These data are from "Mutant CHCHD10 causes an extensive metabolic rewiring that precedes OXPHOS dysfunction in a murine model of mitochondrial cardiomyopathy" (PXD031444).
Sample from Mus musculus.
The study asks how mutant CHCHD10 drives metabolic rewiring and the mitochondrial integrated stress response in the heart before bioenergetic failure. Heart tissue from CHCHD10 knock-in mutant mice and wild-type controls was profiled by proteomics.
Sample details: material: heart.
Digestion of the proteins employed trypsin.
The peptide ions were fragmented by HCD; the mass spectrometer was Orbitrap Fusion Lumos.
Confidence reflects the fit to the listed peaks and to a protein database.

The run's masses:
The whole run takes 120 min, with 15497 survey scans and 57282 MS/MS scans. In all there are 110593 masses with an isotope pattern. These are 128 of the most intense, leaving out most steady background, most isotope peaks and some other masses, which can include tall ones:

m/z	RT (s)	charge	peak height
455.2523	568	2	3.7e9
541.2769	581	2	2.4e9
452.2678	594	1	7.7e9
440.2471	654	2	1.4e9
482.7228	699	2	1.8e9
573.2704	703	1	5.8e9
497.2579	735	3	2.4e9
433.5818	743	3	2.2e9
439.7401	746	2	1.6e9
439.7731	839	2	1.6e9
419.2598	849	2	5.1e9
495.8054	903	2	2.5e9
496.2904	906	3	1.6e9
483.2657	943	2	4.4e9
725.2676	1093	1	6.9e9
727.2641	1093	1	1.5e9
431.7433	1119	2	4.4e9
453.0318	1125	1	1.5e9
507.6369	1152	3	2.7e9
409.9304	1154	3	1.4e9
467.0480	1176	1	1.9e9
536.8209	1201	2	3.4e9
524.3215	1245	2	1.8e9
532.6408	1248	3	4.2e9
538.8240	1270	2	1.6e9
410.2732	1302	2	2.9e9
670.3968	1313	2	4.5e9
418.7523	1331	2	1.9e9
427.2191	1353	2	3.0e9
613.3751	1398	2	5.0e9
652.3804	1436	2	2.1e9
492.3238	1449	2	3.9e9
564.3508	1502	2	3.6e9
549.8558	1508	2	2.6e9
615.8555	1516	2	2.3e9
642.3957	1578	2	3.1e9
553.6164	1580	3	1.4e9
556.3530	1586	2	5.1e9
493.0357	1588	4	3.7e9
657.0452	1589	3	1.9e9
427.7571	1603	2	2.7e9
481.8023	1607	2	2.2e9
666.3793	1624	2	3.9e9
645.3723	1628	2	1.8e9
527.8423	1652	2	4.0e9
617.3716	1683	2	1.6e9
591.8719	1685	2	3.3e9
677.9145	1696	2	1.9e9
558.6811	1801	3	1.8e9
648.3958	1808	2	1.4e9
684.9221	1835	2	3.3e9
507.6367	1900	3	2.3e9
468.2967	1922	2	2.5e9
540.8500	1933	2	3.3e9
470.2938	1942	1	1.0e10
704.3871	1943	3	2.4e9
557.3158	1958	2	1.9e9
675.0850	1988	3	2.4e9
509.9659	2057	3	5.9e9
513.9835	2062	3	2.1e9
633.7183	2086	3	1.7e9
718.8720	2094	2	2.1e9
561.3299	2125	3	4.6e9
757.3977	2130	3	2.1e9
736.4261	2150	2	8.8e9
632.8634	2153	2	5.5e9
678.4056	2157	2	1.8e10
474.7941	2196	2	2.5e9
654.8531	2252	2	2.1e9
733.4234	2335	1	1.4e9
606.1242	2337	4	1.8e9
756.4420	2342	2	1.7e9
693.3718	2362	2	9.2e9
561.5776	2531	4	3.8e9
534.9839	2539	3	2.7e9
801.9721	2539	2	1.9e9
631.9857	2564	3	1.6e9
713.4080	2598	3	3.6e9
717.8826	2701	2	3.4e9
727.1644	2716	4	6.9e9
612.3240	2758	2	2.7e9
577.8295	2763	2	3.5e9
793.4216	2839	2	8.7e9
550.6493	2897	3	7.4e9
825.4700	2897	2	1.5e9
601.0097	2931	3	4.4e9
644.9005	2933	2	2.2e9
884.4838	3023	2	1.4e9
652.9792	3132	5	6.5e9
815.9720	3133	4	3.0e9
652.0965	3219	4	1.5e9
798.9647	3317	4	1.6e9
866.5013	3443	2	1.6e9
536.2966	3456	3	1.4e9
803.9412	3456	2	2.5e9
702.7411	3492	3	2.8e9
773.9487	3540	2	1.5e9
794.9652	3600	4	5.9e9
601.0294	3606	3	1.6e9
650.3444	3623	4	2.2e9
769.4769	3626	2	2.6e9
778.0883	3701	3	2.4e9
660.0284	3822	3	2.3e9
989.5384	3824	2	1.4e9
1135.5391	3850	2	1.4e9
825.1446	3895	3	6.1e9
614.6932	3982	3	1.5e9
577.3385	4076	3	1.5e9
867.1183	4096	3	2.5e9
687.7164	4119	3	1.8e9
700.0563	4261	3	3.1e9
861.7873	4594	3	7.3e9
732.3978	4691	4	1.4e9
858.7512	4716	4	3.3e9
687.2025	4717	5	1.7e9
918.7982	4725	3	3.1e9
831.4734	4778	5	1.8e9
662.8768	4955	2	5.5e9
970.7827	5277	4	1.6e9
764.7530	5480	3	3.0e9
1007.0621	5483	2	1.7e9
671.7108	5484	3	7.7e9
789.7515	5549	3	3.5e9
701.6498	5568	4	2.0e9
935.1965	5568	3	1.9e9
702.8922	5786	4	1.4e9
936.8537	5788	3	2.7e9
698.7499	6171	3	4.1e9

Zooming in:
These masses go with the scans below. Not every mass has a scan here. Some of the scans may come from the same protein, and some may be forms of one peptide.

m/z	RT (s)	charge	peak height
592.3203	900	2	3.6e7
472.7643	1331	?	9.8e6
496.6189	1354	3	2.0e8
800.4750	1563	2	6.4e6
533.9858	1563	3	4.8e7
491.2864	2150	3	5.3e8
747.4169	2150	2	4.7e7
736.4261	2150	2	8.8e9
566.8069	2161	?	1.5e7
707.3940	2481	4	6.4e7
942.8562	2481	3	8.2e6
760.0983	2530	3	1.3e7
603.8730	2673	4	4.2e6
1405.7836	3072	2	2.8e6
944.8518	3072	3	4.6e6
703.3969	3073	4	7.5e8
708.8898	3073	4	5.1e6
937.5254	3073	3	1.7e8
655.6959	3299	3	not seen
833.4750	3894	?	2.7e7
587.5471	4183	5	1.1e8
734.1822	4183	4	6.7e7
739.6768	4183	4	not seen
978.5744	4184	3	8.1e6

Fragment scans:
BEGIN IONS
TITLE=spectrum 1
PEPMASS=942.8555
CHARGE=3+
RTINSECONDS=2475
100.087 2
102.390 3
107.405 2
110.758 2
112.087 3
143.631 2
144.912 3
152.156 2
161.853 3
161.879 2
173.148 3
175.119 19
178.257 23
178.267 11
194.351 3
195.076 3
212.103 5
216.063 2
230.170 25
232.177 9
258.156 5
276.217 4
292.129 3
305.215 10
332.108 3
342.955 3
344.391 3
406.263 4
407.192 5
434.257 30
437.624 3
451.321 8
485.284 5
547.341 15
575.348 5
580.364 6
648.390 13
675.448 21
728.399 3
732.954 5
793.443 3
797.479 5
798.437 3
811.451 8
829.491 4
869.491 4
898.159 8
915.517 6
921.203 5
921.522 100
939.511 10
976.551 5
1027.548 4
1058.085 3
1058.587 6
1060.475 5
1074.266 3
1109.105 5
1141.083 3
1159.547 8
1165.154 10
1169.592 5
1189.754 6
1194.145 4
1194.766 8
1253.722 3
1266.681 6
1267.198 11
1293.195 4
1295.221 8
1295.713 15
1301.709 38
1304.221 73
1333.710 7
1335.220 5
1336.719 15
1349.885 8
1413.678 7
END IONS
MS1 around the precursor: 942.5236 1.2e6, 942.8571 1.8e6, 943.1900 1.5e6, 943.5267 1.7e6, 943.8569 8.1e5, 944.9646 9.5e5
Fragment annotation: y1 +R = 175.119, y14^3+ = 798.437, b1 +[+304.2071]-E = 434.257, b2 +L = 547.341, b3 +T = 648.390, b4 +Y = 811.451, b5 +Q = 939.511, b7 +TE = 1169.592, b9 +ED = 1413.678, y2-64 = 258.156, y4-64 = 485.284, y6-64 = 1349.885, b4-18 = 793.443, a1 = 406.263, parent-64^3+ = 921.522, imm(R-17) = 112.087, tag ion = 305.215
Potential peptides:
1) [+304.2071]-ELTYQTEEDK[+304.2071]K[+304.2071]NLM[+15.9949]R (99%)
Protein: Myosin-6 (Myh6, Q02566)

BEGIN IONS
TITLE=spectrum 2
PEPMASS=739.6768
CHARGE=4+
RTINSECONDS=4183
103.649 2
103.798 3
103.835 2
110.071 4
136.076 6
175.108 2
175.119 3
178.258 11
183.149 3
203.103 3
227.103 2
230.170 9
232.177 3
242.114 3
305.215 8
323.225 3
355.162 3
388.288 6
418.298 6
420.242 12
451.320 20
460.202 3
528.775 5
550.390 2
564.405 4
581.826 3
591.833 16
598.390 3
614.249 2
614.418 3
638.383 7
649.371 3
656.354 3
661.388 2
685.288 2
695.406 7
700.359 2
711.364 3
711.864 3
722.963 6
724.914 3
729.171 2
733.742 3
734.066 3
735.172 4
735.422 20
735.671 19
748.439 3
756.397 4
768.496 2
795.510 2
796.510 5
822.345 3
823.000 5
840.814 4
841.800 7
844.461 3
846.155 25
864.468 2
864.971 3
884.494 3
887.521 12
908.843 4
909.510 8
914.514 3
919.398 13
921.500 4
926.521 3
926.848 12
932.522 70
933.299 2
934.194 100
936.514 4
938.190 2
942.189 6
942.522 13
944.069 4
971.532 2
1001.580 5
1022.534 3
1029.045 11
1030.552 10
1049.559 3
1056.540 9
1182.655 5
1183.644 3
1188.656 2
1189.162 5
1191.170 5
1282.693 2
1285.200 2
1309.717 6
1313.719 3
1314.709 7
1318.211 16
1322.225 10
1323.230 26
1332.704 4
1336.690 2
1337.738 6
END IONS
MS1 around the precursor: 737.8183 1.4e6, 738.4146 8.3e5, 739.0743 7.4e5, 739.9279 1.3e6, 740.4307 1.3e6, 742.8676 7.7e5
Fragment annotation: none
Potential peptides: no reliable match

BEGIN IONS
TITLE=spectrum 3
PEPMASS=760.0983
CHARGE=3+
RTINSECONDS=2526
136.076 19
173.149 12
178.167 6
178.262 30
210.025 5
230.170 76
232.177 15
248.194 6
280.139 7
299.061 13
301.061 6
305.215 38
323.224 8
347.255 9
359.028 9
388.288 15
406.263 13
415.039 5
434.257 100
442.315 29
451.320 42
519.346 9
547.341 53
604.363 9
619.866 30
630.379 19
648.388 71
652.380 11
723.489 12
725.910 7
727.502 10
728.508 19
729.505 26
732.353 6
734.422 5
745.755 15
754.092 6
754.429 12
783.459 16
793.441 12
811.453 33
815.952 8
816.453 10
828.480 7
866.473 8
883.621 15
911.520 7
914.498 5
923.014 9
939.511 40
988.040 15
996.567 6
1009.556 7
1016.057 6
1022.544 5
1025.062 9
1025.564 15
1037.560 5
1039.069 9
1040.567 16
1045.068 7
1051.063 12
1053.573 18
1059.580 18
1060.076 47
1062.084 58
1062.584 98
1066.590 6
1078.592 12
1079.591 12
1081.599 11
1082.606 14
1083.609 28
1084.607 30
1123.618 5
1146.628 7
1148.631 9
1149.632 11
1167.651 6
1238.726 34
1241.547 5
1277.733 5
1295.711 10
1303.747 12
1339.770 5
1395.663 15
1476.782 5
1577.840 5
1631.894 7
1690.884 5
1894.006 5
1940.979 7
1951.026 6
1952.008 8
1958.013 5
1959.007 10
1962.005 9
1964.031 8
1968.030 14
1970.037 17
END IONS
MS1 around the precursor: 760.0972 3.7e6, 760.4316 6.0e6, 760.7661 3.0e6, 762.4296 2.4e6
Fragment annotation: y1 +K[+304.2071] = 451.320, y2 +K[+304.2071] = 883.621, y2^2+ = 442.315, y5 +EED[-18.0106] = 1238.726, y5^2+ = 619.866, y6 +T = 1339.770, y7^2+ +Q = 734.422, y8^2+ +Y = 815.952, y9^2+ +T = 866.473, y10^2+ +L = 923.014, b1 +[+304.2071]-E = 434.257, b2 +L = 547.341, b3 +T = 648.388, b4 +Y = 811.453, b5 +Q = 939.511, b6 +T = 1040.567, b9 +EED[-18.0106] = 1395.663, y7-17^2+ = 725.910, b3-18 = 630.379, b4-18 = 793.441, b6-18 = 1022.544, a1 = 406.263, a2 = 519.346, a4 = 783.459, a5 = 911.520, parent-18^3+ = 754.092, parent-17^3+ = 754.429, imm(Y) = 136.076, tag ion = 305.215, y8^2+ isotope = 816.453
Potential peptides:
1) [+304.2071]-ELTYQTEED[-18.0106]K[+304.2071]K[+304.2071] (35%)
2) [+304.2071]-ELTYQTE[-18.0106]EDK[+304.2071]K[+304.2071] (25%)
3) [+304.2071]-ELTYQTEE[-18.0106]DK[+304.2071]K[+304.2071] (25%)
Protein: Myosin-6 (Myh6, Q02566)

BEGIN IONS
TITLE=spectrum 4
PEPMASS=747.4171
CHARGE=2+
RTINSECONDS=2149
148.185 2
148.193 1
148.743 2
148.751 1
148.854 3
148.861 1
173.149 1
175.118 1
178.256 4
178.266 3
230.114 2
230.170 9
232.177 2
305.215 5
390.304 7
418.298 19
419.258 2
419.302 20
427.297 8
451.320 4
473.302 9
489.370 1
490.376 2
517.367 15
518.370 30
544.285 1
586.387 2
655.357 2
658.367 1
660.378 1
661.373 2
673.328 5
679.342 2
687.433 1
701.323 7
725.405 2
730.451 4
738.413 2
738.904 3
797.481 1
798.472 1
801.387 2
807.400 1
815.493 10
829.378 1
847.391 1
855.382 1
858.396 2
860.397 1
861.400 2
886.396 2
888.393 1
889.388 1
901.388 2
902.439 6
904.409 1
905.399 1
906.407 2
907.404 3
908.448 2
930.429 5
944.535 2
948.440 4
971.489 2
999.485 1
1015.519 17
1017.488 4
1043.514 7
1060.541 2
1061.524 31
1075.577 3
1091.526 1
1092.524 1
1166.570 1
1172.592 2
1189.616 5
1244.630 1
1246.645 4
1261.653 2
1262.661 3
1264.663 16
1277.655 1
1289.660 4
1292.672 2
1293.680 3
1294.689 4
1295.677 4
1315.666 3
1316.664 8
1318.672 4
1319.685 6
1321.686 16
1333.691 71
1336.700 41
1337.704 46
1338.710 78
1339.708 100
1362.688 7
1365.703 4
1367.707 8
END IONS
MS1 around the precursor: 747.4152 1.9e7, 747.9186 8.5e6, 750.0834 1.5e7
Fragment annotation: none
Potential peptides: none found

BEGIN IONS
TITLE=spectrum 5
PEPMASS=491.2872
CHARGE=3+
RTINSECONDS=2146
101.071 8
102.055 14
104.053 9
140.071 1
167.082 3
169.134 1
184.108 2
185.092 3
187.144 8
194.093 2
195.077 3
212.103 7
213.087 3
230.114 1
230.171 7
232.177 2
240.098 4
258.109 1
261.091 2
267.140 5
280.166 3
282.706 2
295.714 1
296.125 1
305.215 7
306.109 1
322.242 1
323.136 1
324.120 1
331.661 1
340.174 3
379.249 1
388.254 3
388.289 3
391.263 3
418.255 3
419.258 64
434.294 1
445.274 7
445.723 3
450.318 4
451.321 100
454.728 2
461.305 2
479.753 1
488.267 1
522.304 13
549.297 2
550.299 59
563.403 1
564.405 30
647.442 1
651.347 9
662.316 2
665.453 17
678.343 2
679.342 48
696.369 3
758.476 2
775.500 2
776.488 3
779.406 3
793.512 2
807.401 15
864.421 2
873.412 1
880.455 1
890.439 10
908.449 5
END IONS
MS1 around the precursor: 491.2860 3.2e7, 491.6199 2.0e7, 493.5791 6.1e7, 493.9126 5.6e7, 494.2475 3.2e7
Fragment annotation: y1 +K[+304.2071] = 451.321, y2 +I = 564.405, y2^2+ = 282.706, y3 +T = 665.453, y4 +Q = 793.512, b1 +[+304.2071]-N = 419.258, b2 +M = 550.299, b3 +E = 679.342, b4 +Q = 807.401, b5 +T = 908.449, y1-17 = 434.294, y3-18 = 647.442, y4-18 = 775.500, y4-17 = 776.488, y4-18^2+ = 388.254, b3-17 = 662.316, b5-18 = 890.439, a1 = 391.263, a2 = 522.304, a3 = 651.347, a4 = 779.406, a5 = 880.455, internal QT-18 = 212.103, internal QT = 230.114, internal EQ-18 = 240.098, internal EQ = 258.109, internal ME = 261.091, imm(Q) = 101.071, imm(E) = 102.055, imm(M) = 104.053, tag ion = 305.215
Potential peptides:
1) [+304.2071]-NMEQTIK[+304.2071] (99%)
Protein: Myosin-6 (Myh6, Q02566) (or a close relative)

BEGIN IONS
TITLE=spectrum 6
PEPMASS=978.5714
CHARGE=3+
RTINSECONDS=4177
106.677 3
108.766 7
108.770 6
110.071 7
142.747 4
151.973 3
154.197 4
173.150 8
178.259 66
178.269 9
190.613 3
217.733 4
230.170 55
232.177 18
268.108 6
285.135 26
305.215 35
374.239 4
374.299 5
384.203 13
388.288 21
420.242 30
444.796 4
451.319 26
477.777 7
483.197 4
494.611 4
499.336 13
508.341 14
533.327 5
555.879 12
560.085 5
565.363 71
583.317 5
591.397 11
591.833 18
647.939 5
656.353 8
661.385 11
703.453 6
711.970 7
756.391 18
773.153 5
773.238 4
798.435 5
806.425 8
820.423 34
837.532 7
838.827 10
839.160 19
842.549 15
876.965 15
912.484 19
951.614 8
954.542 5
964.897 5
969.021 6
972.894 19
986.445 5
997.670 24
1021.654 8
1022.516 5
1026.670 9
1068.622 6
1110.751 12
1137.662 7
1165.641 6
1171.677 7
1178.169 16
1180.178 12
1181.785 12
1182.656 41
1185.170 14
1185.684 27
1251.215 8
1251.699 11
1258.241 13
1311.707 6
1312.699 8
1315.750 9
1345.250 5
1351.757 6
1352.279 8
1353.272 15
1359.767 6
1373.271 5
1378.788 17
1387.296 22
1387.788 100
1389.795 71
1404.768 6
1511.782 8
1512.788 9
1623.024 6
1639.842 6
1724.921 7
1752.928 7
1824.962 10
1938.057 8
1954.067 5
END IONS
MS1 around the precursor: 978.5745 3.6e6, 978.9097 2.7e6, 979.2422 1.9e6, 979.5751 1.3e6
Fragment annotation: y1 +K[+304.2071] = 451.319, y2 +G = 508.341, y3 +G = 565.363, y4 +K[+304.2071] = 997.670, y4^2+ = 499.336, y5 +L = 1110.751, y5^2+ = 555.879, y6 +A = 1181.785, y6^2+ = 591.397, y7^2+ +L = 647.939, y8^2+ +Q = 711.970, y10 +AE = 1623.024, y17^3+ = 838.827, b1 +[+304.2071]-D = 420.242, b2 +L = 533.327, b3 +Q = 661.385, b5 +HR = 954.542, b5^2+ = 477.777, b7 +LD = 1182.656, b7^2+ = 591.833, b8 +E = 1311.707, b8^2+ = 656.353, b10 +AE = 1511.782, b10^2+ = 756.391, b11 +Q = 1639.842, b11^2+ = 820.423, b12 +L = 1752.928, b12^2+ = 876.965, b13^2+ +A = 912.484, b14^2+ +L = 969.021, b15^2+ +K[+304.2071] = 1185.170, y8-17^2+ = 703.453, b7-17 = 1165.641, b7-17^2+ = 583.317, a12 = 1724.921, parent-17^3+ = 972.894, imm(H) = 110.071, tag ion = 305.215, y17^3+ isotope = 839.160, b8 isotope = 1312.699, b10 isotope = 1512.788
Potential peptides:
1) [+304.2071]-DLQHRLDEAEQLALK[+304.2071]GGK[+304.2071] (50%)
2) [+304.2071]-DLQHRLDEAEQIALK[+304.2071]GGK[+304.2071] (50%)
Protein: Myosin-6 (Myh6, Q02566) (or a close relative)

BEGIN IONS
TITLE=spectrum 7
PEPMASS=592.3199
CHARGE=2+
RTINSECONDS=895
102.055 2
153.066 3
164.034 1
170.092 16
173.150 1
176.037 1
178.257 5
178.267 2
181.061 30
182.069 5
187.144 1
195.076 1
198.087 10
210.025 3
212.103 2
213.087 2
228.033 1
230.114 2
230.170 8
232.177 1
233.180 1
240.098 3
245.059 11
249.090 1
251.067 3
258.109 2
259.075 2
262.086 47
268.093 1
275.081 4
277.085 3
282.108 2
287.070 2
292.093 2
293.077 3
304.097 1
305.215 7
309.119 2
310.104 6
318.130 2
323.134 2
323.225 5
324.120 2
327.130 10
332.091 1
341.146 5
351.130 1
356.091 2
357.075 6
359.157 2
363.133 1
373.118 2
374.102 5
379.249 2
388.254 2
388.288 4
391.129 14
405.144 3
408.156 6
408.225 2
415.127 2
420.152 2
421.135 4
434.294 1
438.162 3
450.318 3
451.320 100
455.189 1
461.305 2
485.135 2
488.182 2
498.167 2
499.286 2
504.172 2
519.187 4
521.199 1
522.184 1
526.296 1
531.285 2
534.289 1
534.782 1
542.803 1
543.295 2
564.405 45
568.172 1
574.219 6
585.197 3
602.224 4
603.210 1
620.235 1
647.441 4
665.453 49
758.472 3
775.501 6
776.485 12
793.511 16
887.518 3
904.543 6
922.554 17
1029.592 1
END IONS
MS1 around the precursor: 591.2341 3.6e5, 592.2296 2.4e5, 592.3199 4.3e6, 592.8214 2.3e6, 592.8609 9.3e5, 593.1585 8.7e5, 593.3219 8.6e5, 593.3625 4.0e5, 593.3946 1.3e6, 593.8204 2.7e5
Relative to scan 5, the neutral mass is about 288.21 Da lighter. The peaks in common include that scan's y1, y2, y3 and y4. Moved by the same mass: that scan's b2 to 262.086, b3 to 391.129, b4 to 519.187, b5 to 620.235.
Fragment annotation: y1 +K[+304.2071] = 451.320, y2 +I = 564.405, y3 +T = 665.453, y4 +Q = 793.511, y5 +E = 922.554, b2 +NM[+15.9949] = 262.086, b3 +E = 391.129, b4 +Q = 519.187, b5 +T = 620.235, y1-17 = 434.294, y3-18 = 647.441, y4-18 = 775.501, y4-17 = 776.485, y4-18^2+ = 388.254, y5-18 = 904.543, y6-18^2+ = 526.296, b2-64 = 198.087, b2-17 = 245.059, b3-64 = 327.130, b3-18 = 373.118, b3-17 = 374.102, b4-64 = 455.189, b5-18 = 602.224, b5-17 = 603.210, a3 = 363.133, internal QT-18 = 212.103, internal QT = 230.114, internal EQ-18 = 240.098, internal M[+15.9949]E-28 = 249.090, internal EQ = 258.109, internal M[+15.9949]E-18 = 259.075, internal M[+15.9949]E = 277.085, internal EQT-18 = 341.146, internal EQT = 359.157, internal M[+15.9949]EQ = 405.144, imm(E) = 102.055, tag ion = 305.215
Potential peptides:
1) NM[+15.9949]EQTIK[+304.2071] (99%)
Protein: Myosin-6 (Myh6, Q02566) (or a close relative)

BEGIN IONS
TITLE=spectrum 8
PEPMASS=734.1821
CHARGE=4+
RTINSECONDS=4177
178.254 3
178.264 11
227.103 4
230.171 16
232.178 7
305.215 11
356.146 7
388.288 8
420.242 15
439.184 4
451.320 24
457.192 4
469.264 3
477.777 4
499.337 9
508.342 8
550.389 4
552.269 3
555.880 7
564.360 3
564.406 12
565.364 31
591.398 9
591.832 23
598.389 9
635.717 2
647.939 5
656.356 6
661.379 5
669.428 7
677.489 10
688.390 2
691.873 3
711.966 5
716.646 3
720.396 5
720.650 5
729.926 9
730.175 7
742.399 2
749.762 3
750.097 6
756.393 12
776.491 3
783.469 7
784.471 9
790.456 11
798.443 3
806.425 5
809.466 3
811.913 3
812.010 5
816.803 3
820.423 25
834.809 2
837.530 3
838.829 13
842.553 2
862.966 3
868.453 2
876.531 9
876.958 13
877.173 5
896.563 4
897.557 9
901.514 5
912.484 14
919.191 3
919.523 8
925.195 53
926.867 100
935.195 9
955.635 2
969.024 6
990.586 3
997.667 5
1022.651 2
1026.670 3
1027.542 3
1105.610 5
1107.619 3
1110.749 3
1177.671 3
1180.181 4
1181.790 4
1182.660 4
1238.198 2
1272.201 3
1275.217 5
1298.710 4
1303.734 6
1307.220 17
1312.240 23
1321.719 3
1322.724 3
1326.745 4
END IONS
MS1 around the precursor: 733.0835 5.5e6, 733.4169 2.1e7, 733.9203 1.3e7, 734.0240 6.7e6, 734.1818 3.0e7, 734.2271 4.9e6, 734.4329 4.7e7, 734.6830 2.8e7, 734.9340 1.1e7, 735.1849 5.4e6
Fragment annotation: y1 +K[+304.2071] = 451.320, y2 +G = 508.342, y3 +G = 565.364, y4 +K[+304.2071] = 997.667, y4^2+ = 499.337, y5 +L = 1110.749, y5^2+ = 555.880, y6 +A = 1181.790, y6^2+ = 591.398, y7^2+ +L = 647.939, y8^2+ +Q = 711.966, y9^2+ +E = 776.491, y10^2+ +A = 812.010, y11^2+ +E = 876.531, y13^2+ +LD = 990.586, y17^3+ = 838.829, b1 +[+304.2071]-D = 420.242, b3 +LQ = 661.379, b4 +H = 798.443, b5^2+ +R = 477.777, b7 +LD = 1182.660, b7^2+ = 591.832, b8^2+ +E = 656.356, b9^2+ +A = 691.873, b10^2+ +E = 756.393, b11^2+ +Q = 820.423, b12^2+ +L = 876.958, b13^2+ +A = 912.484, b14^2+ +L = 969.024, b15^3+ +K[+304.2071] = 790.456, b16^3+ +G = 809.466, b5-17^2+ = 469.264, b11-17^2+ = 811.913, b12-17^2+ = 868.453, parent-17^4+ = 729.926, tag ion = 305.215, parent-17^4+ isotope = 730.175
Potential peptides:
1) [+304.2071]-DLQHRLDEAEQLALK[+304.2071]GGK[+304.2071] (50%)
2) [+304.2071]-DLQHRLDEAEQIALK[+304.2071]GGK[+304.2071] (50%)
Protein: Myosin-6 (Myh6, Q02566) (or a close relative)

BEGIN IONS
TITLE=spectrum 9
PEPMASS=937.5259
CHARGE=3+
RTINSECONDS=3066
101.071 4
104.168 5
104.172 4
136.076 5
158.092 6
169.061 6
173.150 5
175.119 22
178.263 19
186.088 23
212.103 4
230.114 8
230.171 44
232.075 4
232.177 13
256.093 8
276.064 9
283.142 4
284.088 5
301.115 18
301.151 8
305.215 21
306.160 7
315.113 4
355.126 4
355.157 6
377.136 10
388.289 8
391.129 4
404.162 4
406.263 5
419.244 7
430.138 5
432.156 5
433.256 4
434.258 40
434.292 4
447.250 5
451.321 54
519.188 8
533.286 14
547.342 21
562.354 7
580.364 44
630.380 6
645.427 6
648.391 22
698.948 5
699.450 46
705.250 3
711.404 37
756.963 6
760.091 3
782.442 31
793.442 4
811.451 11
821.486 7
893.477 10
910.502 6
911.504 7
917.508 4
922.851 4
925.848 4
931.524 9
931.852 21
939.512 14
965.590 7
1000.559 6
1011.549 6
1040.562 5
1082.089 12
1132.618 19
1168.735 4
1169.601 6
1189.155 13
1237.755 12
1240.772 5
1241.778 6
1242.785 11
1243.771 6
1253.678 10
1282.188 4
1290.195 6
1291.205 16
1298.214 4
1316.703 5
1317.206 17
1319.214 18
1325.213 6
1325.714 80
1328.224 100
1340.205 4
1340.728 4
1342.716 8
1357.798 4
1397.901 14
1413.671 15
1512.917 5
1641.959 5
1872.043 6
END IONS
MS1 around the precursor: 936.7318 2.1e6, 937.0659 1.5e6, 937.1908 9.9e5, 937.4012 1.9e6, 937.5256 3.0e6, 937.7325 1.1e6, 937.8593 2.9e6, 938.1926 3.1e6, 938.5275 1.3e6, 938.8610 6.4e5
Compared with scan 1, this peptide measures about 15.99 Da lighter. The peaks in common include that scan's b1, b2, b3, b4, b5, b7, b9 and y1.
Fragment annotation: y1 +R = 175.119, y2 +M = 306.160, y3 +L = 419.244, y4 +N = 533.286, y5 +K[+304.2071] = 965.590, y6 +K[+304.2071] = 1397.901, y6^2+ = 699.450, y7 +D = 1512.917, y7^2+ = 756.963, y8 +E = 1641.959, y8^2+ = 821.486, y10 +TE = 1872.043, y11^2+ +Q = 1000.559, y12^2+ +Y = 1082.089, y13^2+ +T = 1132.618, y14^2+ +L = 1189.155, b1 +[+304.2071]-E = 434.258, b2 +L = 547.342, b3 +T = 648.391, b4 +Y = 811.451, b5 +Q = 939.512, b6 +T = 1040.562, b7 +E = 1169.601, b9 +ED = 1413.671, y1-17 = 158.092, b3-18 = 630.380, b4-18 = 793.442, a1 = 406.263, parent-18^3+ = 931.524, parent-17^3+ = 931.852, imm(Q) = 101.071, imm(Y) = 136.076, tag ion = 305.215
Potential peptides:
1) [+304.2071]-ELTYQTEEDK[+304.2071]K[+304.2071]NLMR (99%)
Protein: Myosin-6 (Myh6, Q02566)

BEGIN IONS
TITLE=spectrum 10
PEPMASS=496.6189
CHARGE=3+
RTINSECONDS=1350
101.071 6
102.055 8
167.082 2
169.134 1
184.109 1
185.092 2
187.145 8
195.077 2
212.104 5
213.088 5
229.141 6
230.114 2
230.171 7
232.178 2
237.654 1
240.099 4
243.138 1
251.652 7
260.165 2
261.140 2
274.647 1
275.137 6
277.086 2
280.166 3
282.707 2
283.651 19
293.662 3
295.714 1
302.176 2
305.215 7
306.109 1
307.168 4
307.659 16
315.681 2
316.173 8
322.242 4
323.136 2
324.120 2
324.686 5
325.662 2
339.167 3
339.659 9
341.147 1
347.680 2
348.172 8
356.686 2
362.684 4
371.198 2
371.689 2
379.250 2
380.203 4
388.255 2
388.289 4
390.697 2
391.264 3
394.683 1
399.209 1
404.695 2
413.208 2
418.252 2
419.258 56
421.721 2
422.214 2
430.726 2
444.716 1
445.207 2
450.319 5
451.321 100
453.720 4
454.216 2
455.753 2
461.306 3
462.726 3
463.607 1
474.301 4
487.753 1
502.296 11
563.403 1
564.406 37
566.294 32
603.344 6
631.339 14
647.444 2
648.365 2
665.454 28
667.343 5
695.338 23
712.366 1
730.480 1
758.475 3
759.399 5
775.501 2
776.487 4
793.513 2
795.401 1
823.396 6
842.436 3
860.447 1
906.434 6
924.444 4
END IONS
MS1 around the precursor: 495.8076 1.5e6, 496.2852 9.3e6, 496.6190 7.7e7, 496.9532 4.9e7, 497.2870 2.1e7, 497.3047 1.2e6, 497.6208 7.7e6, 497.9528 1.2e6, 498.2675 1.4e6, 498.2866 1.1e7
Relative to scan 7, the neutral mass is about 304.21 Da heavier. Shared peaks include that scan's y1, y2, y3 and y4. Shifted by that mass: scan 7's b2 to 566.294, b3 to 695.338, b4 to 823.396, b5 to 924.444.
Fragment annotation: y1 +K[+304.2071] = 451.321, y2 +I = 564.406, y2^2+ = 282.707, y3 +T = 665.454, y4 +Q = 793.513, b1 +[+304.2071]-N = 419.258, b2 +M[+15.9949] = 566.294, b3 +E = 695.338, b4 +Q = 823.396, b5 +T = 924.444, y3-18 = 647.444, y4-18 = 775.501, y4-17 = 776.487, y4-18^2+ = 388.255, b2-64 = 502.296, b3-64 = 631.339, b4-64 = 759.399, b5-64 = 860.447, b5-18 = 906.434, a1 = 391.264, a3 = 667.343, a4 = 795.401, internal QT-18 = 212.104, internal QT = 230.114, internal M[+15.9949]E = 277.086, imm(Q) = 101.071, imm(E) = 102.055, tag ion = 305.215
Potential peptides:
1) [+304.2071]-NM[+15.9949]EQTIK[+304.2071] (99%)
Protein: Myosin-6 (Myh6, Q02566) (or a close relative)

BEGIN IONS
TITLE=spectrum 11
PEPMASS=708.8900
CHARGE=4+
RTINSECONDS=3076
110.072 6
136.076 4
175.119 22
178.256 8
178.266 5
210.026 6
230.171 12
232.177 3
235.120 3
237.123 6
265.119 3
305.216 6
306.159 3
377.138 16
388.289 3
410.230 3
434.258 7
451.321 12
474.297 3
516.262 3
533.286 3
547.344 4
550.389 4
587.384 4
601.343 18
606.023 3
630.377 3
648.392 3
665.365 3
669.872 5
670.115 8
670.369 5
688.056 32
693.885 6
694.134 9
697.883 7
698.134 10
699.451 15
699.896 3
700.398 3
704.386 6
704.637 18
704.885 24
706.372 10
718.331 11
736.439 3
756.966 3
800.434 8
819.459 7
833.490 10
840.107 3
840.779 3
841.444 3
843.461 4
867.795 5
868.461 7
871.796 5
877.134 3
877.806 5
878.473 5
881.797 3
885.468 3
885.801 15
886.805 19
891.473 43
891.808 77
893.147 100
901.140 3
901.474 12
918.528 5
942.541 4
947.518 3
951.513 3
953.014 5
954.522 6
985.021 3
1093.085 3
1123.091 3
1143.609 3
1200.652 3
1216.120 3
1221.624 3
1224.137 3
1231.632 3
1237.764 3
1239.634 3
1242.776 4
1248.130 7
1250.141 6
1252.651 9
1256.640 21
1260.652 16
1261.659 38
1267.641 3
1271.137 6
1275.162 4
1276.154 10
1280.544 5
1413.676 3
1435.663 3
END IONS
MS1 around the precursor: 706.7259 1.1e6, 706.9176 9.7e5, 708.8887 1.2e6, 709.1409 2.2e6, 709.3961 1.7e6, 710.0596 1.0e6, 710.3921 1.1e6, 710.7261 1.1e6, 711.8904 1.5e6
Fragment annotation: y1 +R = 175.119, y2 +M = 306.159, y4 +NL = 533.286, y6^2+ +K[+304.2071]K[+304.2071] = 699.451, y7^2+ +D = 756.966, y10^2+ +TE[+21.9819]E = 947.518, y12^2+ +YQ = 1093.085, y13^2+ +T = 1143.609, y14^3+ +L = 800.434, b1 +[+304.2071]-E = 434.258, b2 +L = 547.344, b3 +T = 648.392, b9 = 1435.663, b14^3+ = 886.805, y4-17 = 516.262, b3-18 = 630.377, parent-18^4+ = 704.386, parent-17^4+ = 704.637, imm(Y) = 136.076, tag ion = 305.216, parent-17^4+ isotope = 704.885
Potential peptides:
1) [+304.2071]-ELTYQTEEDK[+304.2071]K[+304.2071]NLMR and a sodium ion in place of a proton (+21.982 Da), position not fixed by the fragments (40%)
Protein: Myosin-6 (Myh6, Q02566), if the peptide is right

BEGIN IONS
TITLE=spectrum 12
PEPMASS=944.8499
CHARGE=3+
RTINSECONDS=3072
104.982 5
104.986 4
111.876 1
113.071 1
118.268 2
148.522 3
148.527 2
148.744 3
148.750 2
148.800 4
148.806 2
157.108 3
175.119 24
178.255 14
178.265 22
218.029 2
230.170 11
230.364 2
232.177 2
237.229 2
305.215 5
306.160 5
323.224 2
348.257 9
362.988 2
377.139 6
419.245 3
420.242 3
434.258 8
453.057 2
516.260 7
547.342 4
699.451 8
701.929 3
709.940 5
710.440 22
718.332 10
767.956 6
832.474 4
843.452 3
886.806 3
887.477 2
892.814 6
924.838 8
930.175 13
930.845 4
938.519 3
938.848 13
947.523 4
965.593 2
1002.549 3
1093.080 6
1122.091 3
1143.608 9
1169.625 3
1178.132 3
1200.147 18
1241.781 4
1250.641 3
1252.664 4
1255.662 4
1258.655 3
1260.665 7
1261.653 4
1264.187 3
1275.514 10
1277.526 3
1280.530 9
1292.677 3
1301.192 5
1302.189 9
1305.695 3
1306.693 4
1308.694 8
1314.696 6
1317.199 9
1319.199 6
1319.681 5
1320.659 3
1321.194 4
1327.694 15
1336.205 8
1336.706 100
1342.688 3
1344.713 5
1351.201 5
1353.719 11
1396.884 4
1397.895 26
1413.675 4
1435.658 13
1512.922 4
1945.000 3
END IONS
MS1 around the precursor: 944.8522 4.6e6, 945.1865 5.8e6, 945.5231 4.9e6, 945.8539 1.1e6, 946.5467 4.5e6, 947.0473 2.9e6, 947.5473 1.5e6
Compared with scan 9, this peptide measures about 21.97 Da heavier. The peaks in common include that scan's b1, b2, y1, y2, y3, y5, y6 and y6^2+. Moved by the same mass, divided by the ion's charge: scan 9's b9 to 1435.658, y7^2+ to 767.956, y8^2+ to 832.474, y12^2+ to 1093.080, y13^2+ to 1143.608.
Fragment annotation: y1 +R = 175.119, y2 +M = 306.160, y3 +L = 419.245, y5 +K[+304.2071]N = 965.593, y6 +K[+304.2071] = 1397.895, y6^2+ = 699.451, y7^2+ +D[+21.9819] = 767.956, y8^2+ +E = 832.474, y10^2+ +TE = 947.523, y12^2+ +YQ = 1093.080, y13^2+ +T = 1143.608, y14^2+ +L = 1200.147, b1 +[+304.2071]-E = 434.258, b2 +L = 547.342, b9 = 1435.658, y1-18 = 157.108, y4-17 = 516.260, y10-18^2+ = 938.519, y11-18^2+ = 1002.549, b14-17^2+ = 1321.194, parent-18^3+ = 938.848, tag ion = 305.215
Potential peptides:
1) [+304.2071]-ELTYQTEEDK[+304.2071]K[+304.2071]NLMR with a sodium ion in place of a proton (+21.982 Da) (unlocalised) (90%)
Protein: Myosin-6 (Myh6, Q02566)

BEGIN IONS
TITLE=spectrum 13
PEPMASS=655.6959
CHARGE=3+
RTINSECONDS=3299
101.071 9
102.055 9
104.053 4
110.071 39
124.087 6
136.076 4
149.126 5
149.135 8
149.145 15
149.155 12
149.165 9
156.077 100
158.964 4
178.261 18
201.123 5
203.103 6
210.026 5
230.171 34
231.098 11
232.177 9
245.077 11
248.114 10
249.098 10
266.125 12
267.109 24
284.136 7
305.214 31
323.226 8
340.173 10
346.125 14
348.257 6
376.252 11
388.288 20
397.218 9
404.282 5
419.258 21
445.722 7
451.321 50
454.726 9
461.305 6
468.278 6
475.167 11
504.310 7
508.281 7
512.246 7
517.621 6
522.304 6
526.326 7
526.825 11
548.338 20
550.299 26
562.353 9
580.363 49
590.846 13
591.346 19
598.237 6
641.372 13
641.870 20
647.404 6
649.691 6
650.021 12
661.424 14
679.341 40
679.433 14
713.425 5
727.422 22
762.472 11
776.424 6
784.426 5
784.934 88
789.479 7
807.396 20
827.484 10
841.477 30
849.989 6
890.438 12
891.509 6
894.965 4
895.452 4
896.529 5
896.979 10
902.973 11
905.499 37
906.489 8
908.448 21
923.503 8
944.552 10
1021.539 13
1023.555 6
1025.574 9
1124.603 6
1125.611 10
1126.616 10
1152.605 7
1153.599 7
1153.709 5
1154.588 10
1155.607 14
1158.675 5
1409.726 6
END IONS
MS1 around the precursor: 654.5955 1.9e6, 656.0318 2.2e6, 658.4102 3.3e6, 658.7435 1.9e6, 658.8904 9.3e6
Compared with scan 5, this peptide measures about 493.23 Da heavier. Recurring here: scan 5's b1, b2, b3, b4 and b5. Moved by the same mass: that scan's y1 to 944.552 (y5 here), y3 to 1158.675 (y7 here).
Fragment annotation: y1 +H = 156.077, y2 +Q = 284.136, y3 +L = 397.218, y4 +D = 512.246, y5 +K[+304.2071] = 944.552, y7 +TI = 1158.675, b1 +[+304.2071]-N = 419.258, b2 +M = 550.299, b3 +E = 679.341, b4 +Q = 807.396, b5 +T = 908.448, b6 +I = 1021.539, b7^2+ +K[+304.2071] = 727.422, b8^2+ +D = 784.934, b9^2+ +L = 841.477, b10^2+ +Q = 905.499, y2-18 = 266.125, y2-17 = 267.109, y4-17^2+ = 248.114, b5-18 = 890.438, b8-17^2+ = 776.424, a2 = 522.304, parent-18^3+ = 649.691, parent-17^3+ = 650.021, internal K[+304.2071]D = 548.338, internal IK[+304.2071]D = 661.424, internal TIK[+304.2071]D = 762.472, internal K[+304.2071]DLQ = 789.479, imm(Q) = 101.071, imm(E) = 102.055, imm(M) = 104.053, imm(H) = 110.071, tag ion = 305.214
Potential peptides:
1) [+304.2071]-NMEQTIK[+304.2071]DLQH (99%)
Protein: Myosin-6 (Myh6, Q02566) (or a close relative)

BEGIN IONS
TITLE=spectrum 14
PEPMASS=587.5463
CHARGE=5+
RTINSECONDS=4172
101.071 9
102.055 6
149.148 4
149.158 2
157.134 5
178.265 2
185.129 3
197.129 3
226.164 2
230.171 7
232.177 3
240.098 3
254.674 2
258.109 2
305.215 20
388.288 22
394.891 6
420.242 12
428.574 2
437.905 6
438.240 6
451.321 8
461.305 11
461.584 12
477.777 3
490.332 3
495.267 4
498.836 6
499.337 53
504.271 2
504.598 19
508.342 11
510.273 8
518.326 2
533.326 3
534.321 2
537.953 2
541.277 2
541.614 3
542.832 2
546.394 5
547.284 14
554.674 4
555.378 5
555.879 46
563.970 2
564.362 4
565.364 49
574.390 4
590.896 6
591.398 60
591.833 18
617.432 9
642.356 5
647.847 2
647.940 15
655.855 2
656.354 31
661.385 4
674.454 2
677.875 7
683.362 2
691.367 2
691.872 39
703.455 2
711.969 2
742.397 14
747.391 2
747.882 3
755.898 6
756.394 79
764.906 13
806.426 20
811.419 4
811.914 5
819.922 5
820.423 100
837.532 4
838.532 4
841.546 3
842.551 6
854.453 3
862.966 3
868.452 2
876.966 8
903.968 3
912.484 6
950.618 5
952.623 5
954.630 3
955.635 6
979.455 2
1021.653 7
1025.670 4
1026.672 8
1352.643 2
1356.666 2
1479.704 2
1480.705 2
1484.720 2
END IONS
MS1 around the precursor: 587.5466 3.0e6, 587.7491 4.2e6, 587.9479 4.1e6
Fragment annotation: y1 +K[+304.2071] = 451.321, y1^2+ = 226.164, y2 +G = 508.342, y2^2+ = 254.674, y3 +G = 565.364, y4^2+ +K[+304.2071] = 499.337, y5^2+ +L = 555.879, y6^2+ +A = 591.398, y7^2+ +L = 647.940, y8^2+ +Q = 711.969, b1 +[+304.2071]-D = 420.242, b2 +L = 533.326, b3 +Q = 661.385, b5^2+ +HR = 477.777, b6^2+ +L = 534.321, b7^2+ +D = 591.833, b7^3+ = 394.891, b8^2+ +E = 656.354, b8^3+ = 437.905, b9^2+ +A = 691.872, b9^3+ = 461.584, b10^2+ +E = 756.394, b10^3+ = 504.598, b11^2+ +Q = 820.423, b11^3+ = 547.284, b12^2+ +L = 876.966, b13^2+ +A = 912.484, y2-18 = 490.332, y8-17^2+ = 703.455, b8-17^2+ = 647.847, b9-17^2+ = 683.362, b10-18^2+ = 747.391, b10-17^2+ = 747.882, b11-18^2+ = 811.419, b11-17^2+ = 811.914, b12-17^2+ = 868.452, b13-17^2+ = 903.968, internal LA-28 = 157.134, internal LA = 185.129, internal EQ-18 = 240.098, internal EQ = 258.109, internal LK[+304.2071] = 546.394, internal ALK[+304.2071] = 617.432, internal ALK[+304.2071]G = 674.454, imm(Q) = 101.071, imm(E) = 102.055, tag ion = 305.215, b8^3+ isotope = 438.240
Potential peptides:
1) [+304.2071]-DLQHRLDEAEQLALK[+304.2071]GGK[+304.2071] (50%)
2) [+304.2071]-DLQHRLDEAEQIALK[+304.2071]GGK[+304.2071] (50%)
Protein: Myosin-6 (Myh6, Q02566) (or a close relative)

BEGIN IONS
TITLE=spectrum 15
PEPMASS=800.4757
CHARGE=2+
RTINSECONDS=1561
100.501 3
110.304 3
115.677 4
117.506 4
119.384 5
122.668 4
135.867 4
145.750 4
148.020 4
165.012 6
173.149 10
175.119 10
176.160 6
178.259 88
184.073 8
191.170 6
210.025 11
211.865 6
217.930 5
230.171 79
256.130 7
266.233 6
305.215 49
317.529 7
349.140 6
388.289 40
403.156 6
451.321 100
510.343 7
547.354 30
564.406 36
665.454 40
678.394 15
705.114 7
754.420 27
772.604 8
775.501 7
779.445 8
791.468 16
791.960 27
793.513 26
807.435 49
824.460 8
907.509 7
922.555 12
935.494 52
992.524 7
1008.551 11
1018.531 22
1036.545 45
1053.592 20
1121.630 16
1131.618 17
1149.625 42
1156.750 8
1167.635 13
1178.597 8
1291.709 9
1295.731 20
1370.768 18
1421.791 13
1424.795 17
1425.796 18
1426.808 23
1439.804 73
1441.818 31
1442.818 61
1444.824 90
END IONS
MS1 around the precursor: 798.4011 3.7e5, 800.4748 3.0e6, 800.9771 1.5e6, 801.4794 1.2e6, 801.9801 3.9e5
Compared with scan 5, this peptide measures about 128.10 Da heavier. Recurring here: that scan's y1, y2, y3 and y4. Moved by the same mass: that scan's b1 to 547.354 (b2 here), b2 to 678.394 (b3 here), b3 to 807.435 (b4 here), b4 to 935.494 (b5 here), b5 to 1036.545 (b6 here).
Fragment annotation: y1 +K[+304.2071] = 451.321, y2 +I = 564.406, y3 +T = 665.454, y4 +Q = 793.513, y5 +E = 922.555, y6 +M = 1053.592, y7 +N = 1167.635, b2 +K[+304.2071]N = 547.354, b3 +M = 678.394, b4 +E = 807.435, b5 +Q = 935.494, b6 +T = 1036.545, b7 +I = 1149.625, y4-18 = 775.501, b6-18 = 1018.531, b7-18 = 1131.618, a4 = 779.445, a6 = 1008.551, a7 = 1121.630, parent-18^2+ = 791.468, parent-17^2+ = 791.960, tag ion = 305.215
Potential peptides:
1) K[+304.2071]NMEQTIK[+304.2071] (90%)
2) [+304.2071]-KNMEQTIK[+304.2071] (5%)
Protein: Myosin-6 (Myh6, Q02566) (or a close relative)

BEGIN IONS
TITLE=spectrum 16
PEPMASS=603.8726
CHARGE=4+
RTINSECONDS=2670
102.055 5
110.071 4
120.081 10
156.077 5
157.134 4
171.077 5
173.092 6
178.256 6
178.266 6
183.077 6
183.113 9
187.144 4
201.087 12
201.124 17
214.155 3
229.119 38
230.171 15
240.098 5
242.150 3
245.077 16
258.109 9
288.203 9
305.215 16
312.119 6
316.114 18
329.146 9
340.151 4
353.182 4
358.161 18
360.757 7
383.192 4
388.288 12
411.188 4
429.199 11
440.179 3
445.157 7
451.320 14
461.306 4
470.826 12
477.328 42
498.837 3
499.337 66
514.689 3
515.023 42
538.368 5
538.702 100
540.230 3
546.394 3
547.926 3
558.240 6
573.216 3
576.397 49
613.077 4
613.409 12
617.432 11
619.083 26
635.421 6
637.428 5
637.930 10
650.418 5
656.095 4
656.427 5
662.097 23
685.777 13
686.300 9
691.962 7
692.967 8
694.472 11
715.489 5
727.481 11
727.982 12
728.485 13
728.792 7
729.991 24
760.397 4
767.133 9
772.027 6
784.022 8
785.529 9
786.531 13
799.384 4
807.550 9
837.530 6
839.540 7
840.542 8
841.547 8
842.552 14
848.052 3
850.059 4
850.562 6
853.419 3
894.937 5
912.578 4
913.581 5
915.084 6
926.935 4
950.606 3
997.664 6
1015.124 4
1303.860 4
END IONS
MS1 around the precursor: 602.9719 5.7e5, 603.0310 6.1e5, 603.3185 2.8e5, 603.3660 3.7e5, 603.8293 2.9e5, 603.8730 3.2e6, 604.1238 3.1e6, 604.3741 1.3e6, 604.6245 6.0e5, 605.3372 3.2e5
Fragment annotation: y1 +K[+304.2071] = 451.320, y3^2+ +GK[+304.2071] = 470.826, y4 +G = 997.664, y4^2+ = 499.337, y5^2+ +K[+304.2071] = 715.489, y5^3+ = 477.328, y6^2+ +L = 772.027, y6^3+ = 515.023, y7^2+ +A = 807.550, y7^3+ = 538.702, y8^3+ +L = 576.397, y9^3+ +Q = 619.083, y10^3+ +E = 662.097, y11^3+ +A = 685.777, y12^3+ +E = 728.792, y13^3+ +D = 767.133, b2 +LD = 229.119, b3 +E = 358.161, b4 +A = 429.199, b5 +E = 558.240, b6 +Q = 686.300, b7 +L = 799.384, b3-18 = 340.151, b4-18 = 411.188, b5-18 = 540.230, a2 = 201.124, internal EA-28 = 173.092, internal EA-18 = 183.077, internal EA = 201.087, internal QL-28 = 214.155, internal EQ-18 = 240.098, internal QL = 242.150, internal DE = 245.077, internal EQ = 258.109, internal DEA = 316.114, internal AEQ = 329.146, internal DEAE = 445.157, internal LK[+304.2071] = 546.394, internal ALK[+304.2071] = 617.432, imm(E) = 102.055, tag ion = 305.215
Potential peptides:
1) LDEAEQLALK[+304.2071]GGK[+304.2071]K[+304.2071] (50%)
2) LDEAEQIALK[+304.2071]GGK[+304.2071]K[+304.2071] (50%)
Protein: Myosin-6 (Myh6, Q02566) (or a close relative)

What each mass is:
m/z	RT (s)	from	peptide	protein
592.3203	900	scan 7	NM[+15.9949]EQTIK[+304.2071]	Myh6 (or a close relative)
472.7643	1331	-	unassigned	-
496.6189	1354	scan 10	[+304.2071]-NM[+15.9949]EQTIK[+304.2071]	Myh6 (or a close relative)
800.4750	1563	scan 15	K[+304.2071]NMEQTIK[+304.2071] (site uncertain)	Myh6 (or a close relative)
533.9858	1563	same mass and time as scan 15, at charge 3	K[+304.2071]NMEQTIK[+304.2071] (site uncertain)	Myh6 (or a close relative)
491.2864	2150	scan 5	[+304.2071]-NMEQTIK[+304.2071]	Myh6 (or a close relative)
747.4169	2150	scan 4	unassigned	-
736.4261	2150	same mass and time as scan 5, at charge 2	[+304.2071]-NMEQTIK[+304.2071]	Myh6 (or a close relative)
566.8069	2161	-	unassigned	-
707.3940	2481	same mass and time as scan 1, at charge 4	[+304.2071]-ELTYQTEEDK[+304.2071]K[+304.2071]NLM[+15.9949]R	Myh6
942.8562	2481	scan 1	[+304.2071]-ELTYQTEEDK[+304.2071]K[+304.2071]NLM[+15.9949]R	Myh6
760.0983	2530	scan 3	[+304.2071]-ELTYQTEED[-18.0106]K[+304.2071]K[+304.2071] (site uncertain)	Myh6
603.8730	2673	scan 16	LDEAEQLALK[+304.2071]GGK[+304.2071]K[+304.2071] (I or L uncertain)	Myh6 (or a close relative)
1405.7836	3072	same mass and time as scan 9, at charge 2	[+304.2071]-ELTYQTEEDK[+304.2071]K[+304.2071]NLMR	Myh6
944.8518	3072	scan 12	[+304.2071]-ELTYQTEEDK[+304.2071]K[+304.2071]NLMR plus a sodium ion in place of a proton (+21.982 Da), site not determined	Myh6
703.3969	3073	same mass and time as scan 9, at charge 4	[+304.2071]-ELTYQTEEDK[+304.2071]K[+304.2071]NLMR	Myh6
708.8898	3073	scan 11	[+304.2071]-ELTYQTEEDK[+304.2071]K[+304.2071]NLMR + a sodium ion in place of a proton (+21.982 Da) (site open) (only a guess)	Myh6, if the peptide is right
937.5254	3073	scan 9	[+304.2071]-ELTYQTEEDK[+304.2071]K[+304.2071]NLMR	Myh6
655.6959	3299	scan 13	[+304.2071]-NMEQTIK[+304.2071]DLQH	Myh6 (or a close relative)
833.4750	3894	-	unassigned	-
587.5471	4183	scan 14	[+304.2071]-DLQHRLDEAEQLALK[+304.2071]GGK[+304.2071] (I or L uncertain)	Myh6 (or a close relative)
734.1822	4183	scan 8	[+304.2071]-DLQHRLDEAEQLALK[+304.2071]GGK[+304.2071] (I or L uncertain)	Myh6 (or a close relative)
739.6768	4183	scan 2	unassigned	-
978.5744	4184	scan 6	[+304.2071]-DLQHRLDEAEQLALK[+304.2071]GGK[+304.2071] (I or L uncertain)	Myh6 (or a close relative)

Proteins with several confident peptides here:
- Scans 1, 3, 5, 6, 7, 8, 9, 10, 12, 13, 14, 15 and 16: 7 peptides of Myosin-6 (Myh6, Q02566). These scans cover residues 1786-1812 and 1851-1865 of its 1938 residues. 5 of the peptides could also come from a close relative. Scan 11 may belong here too.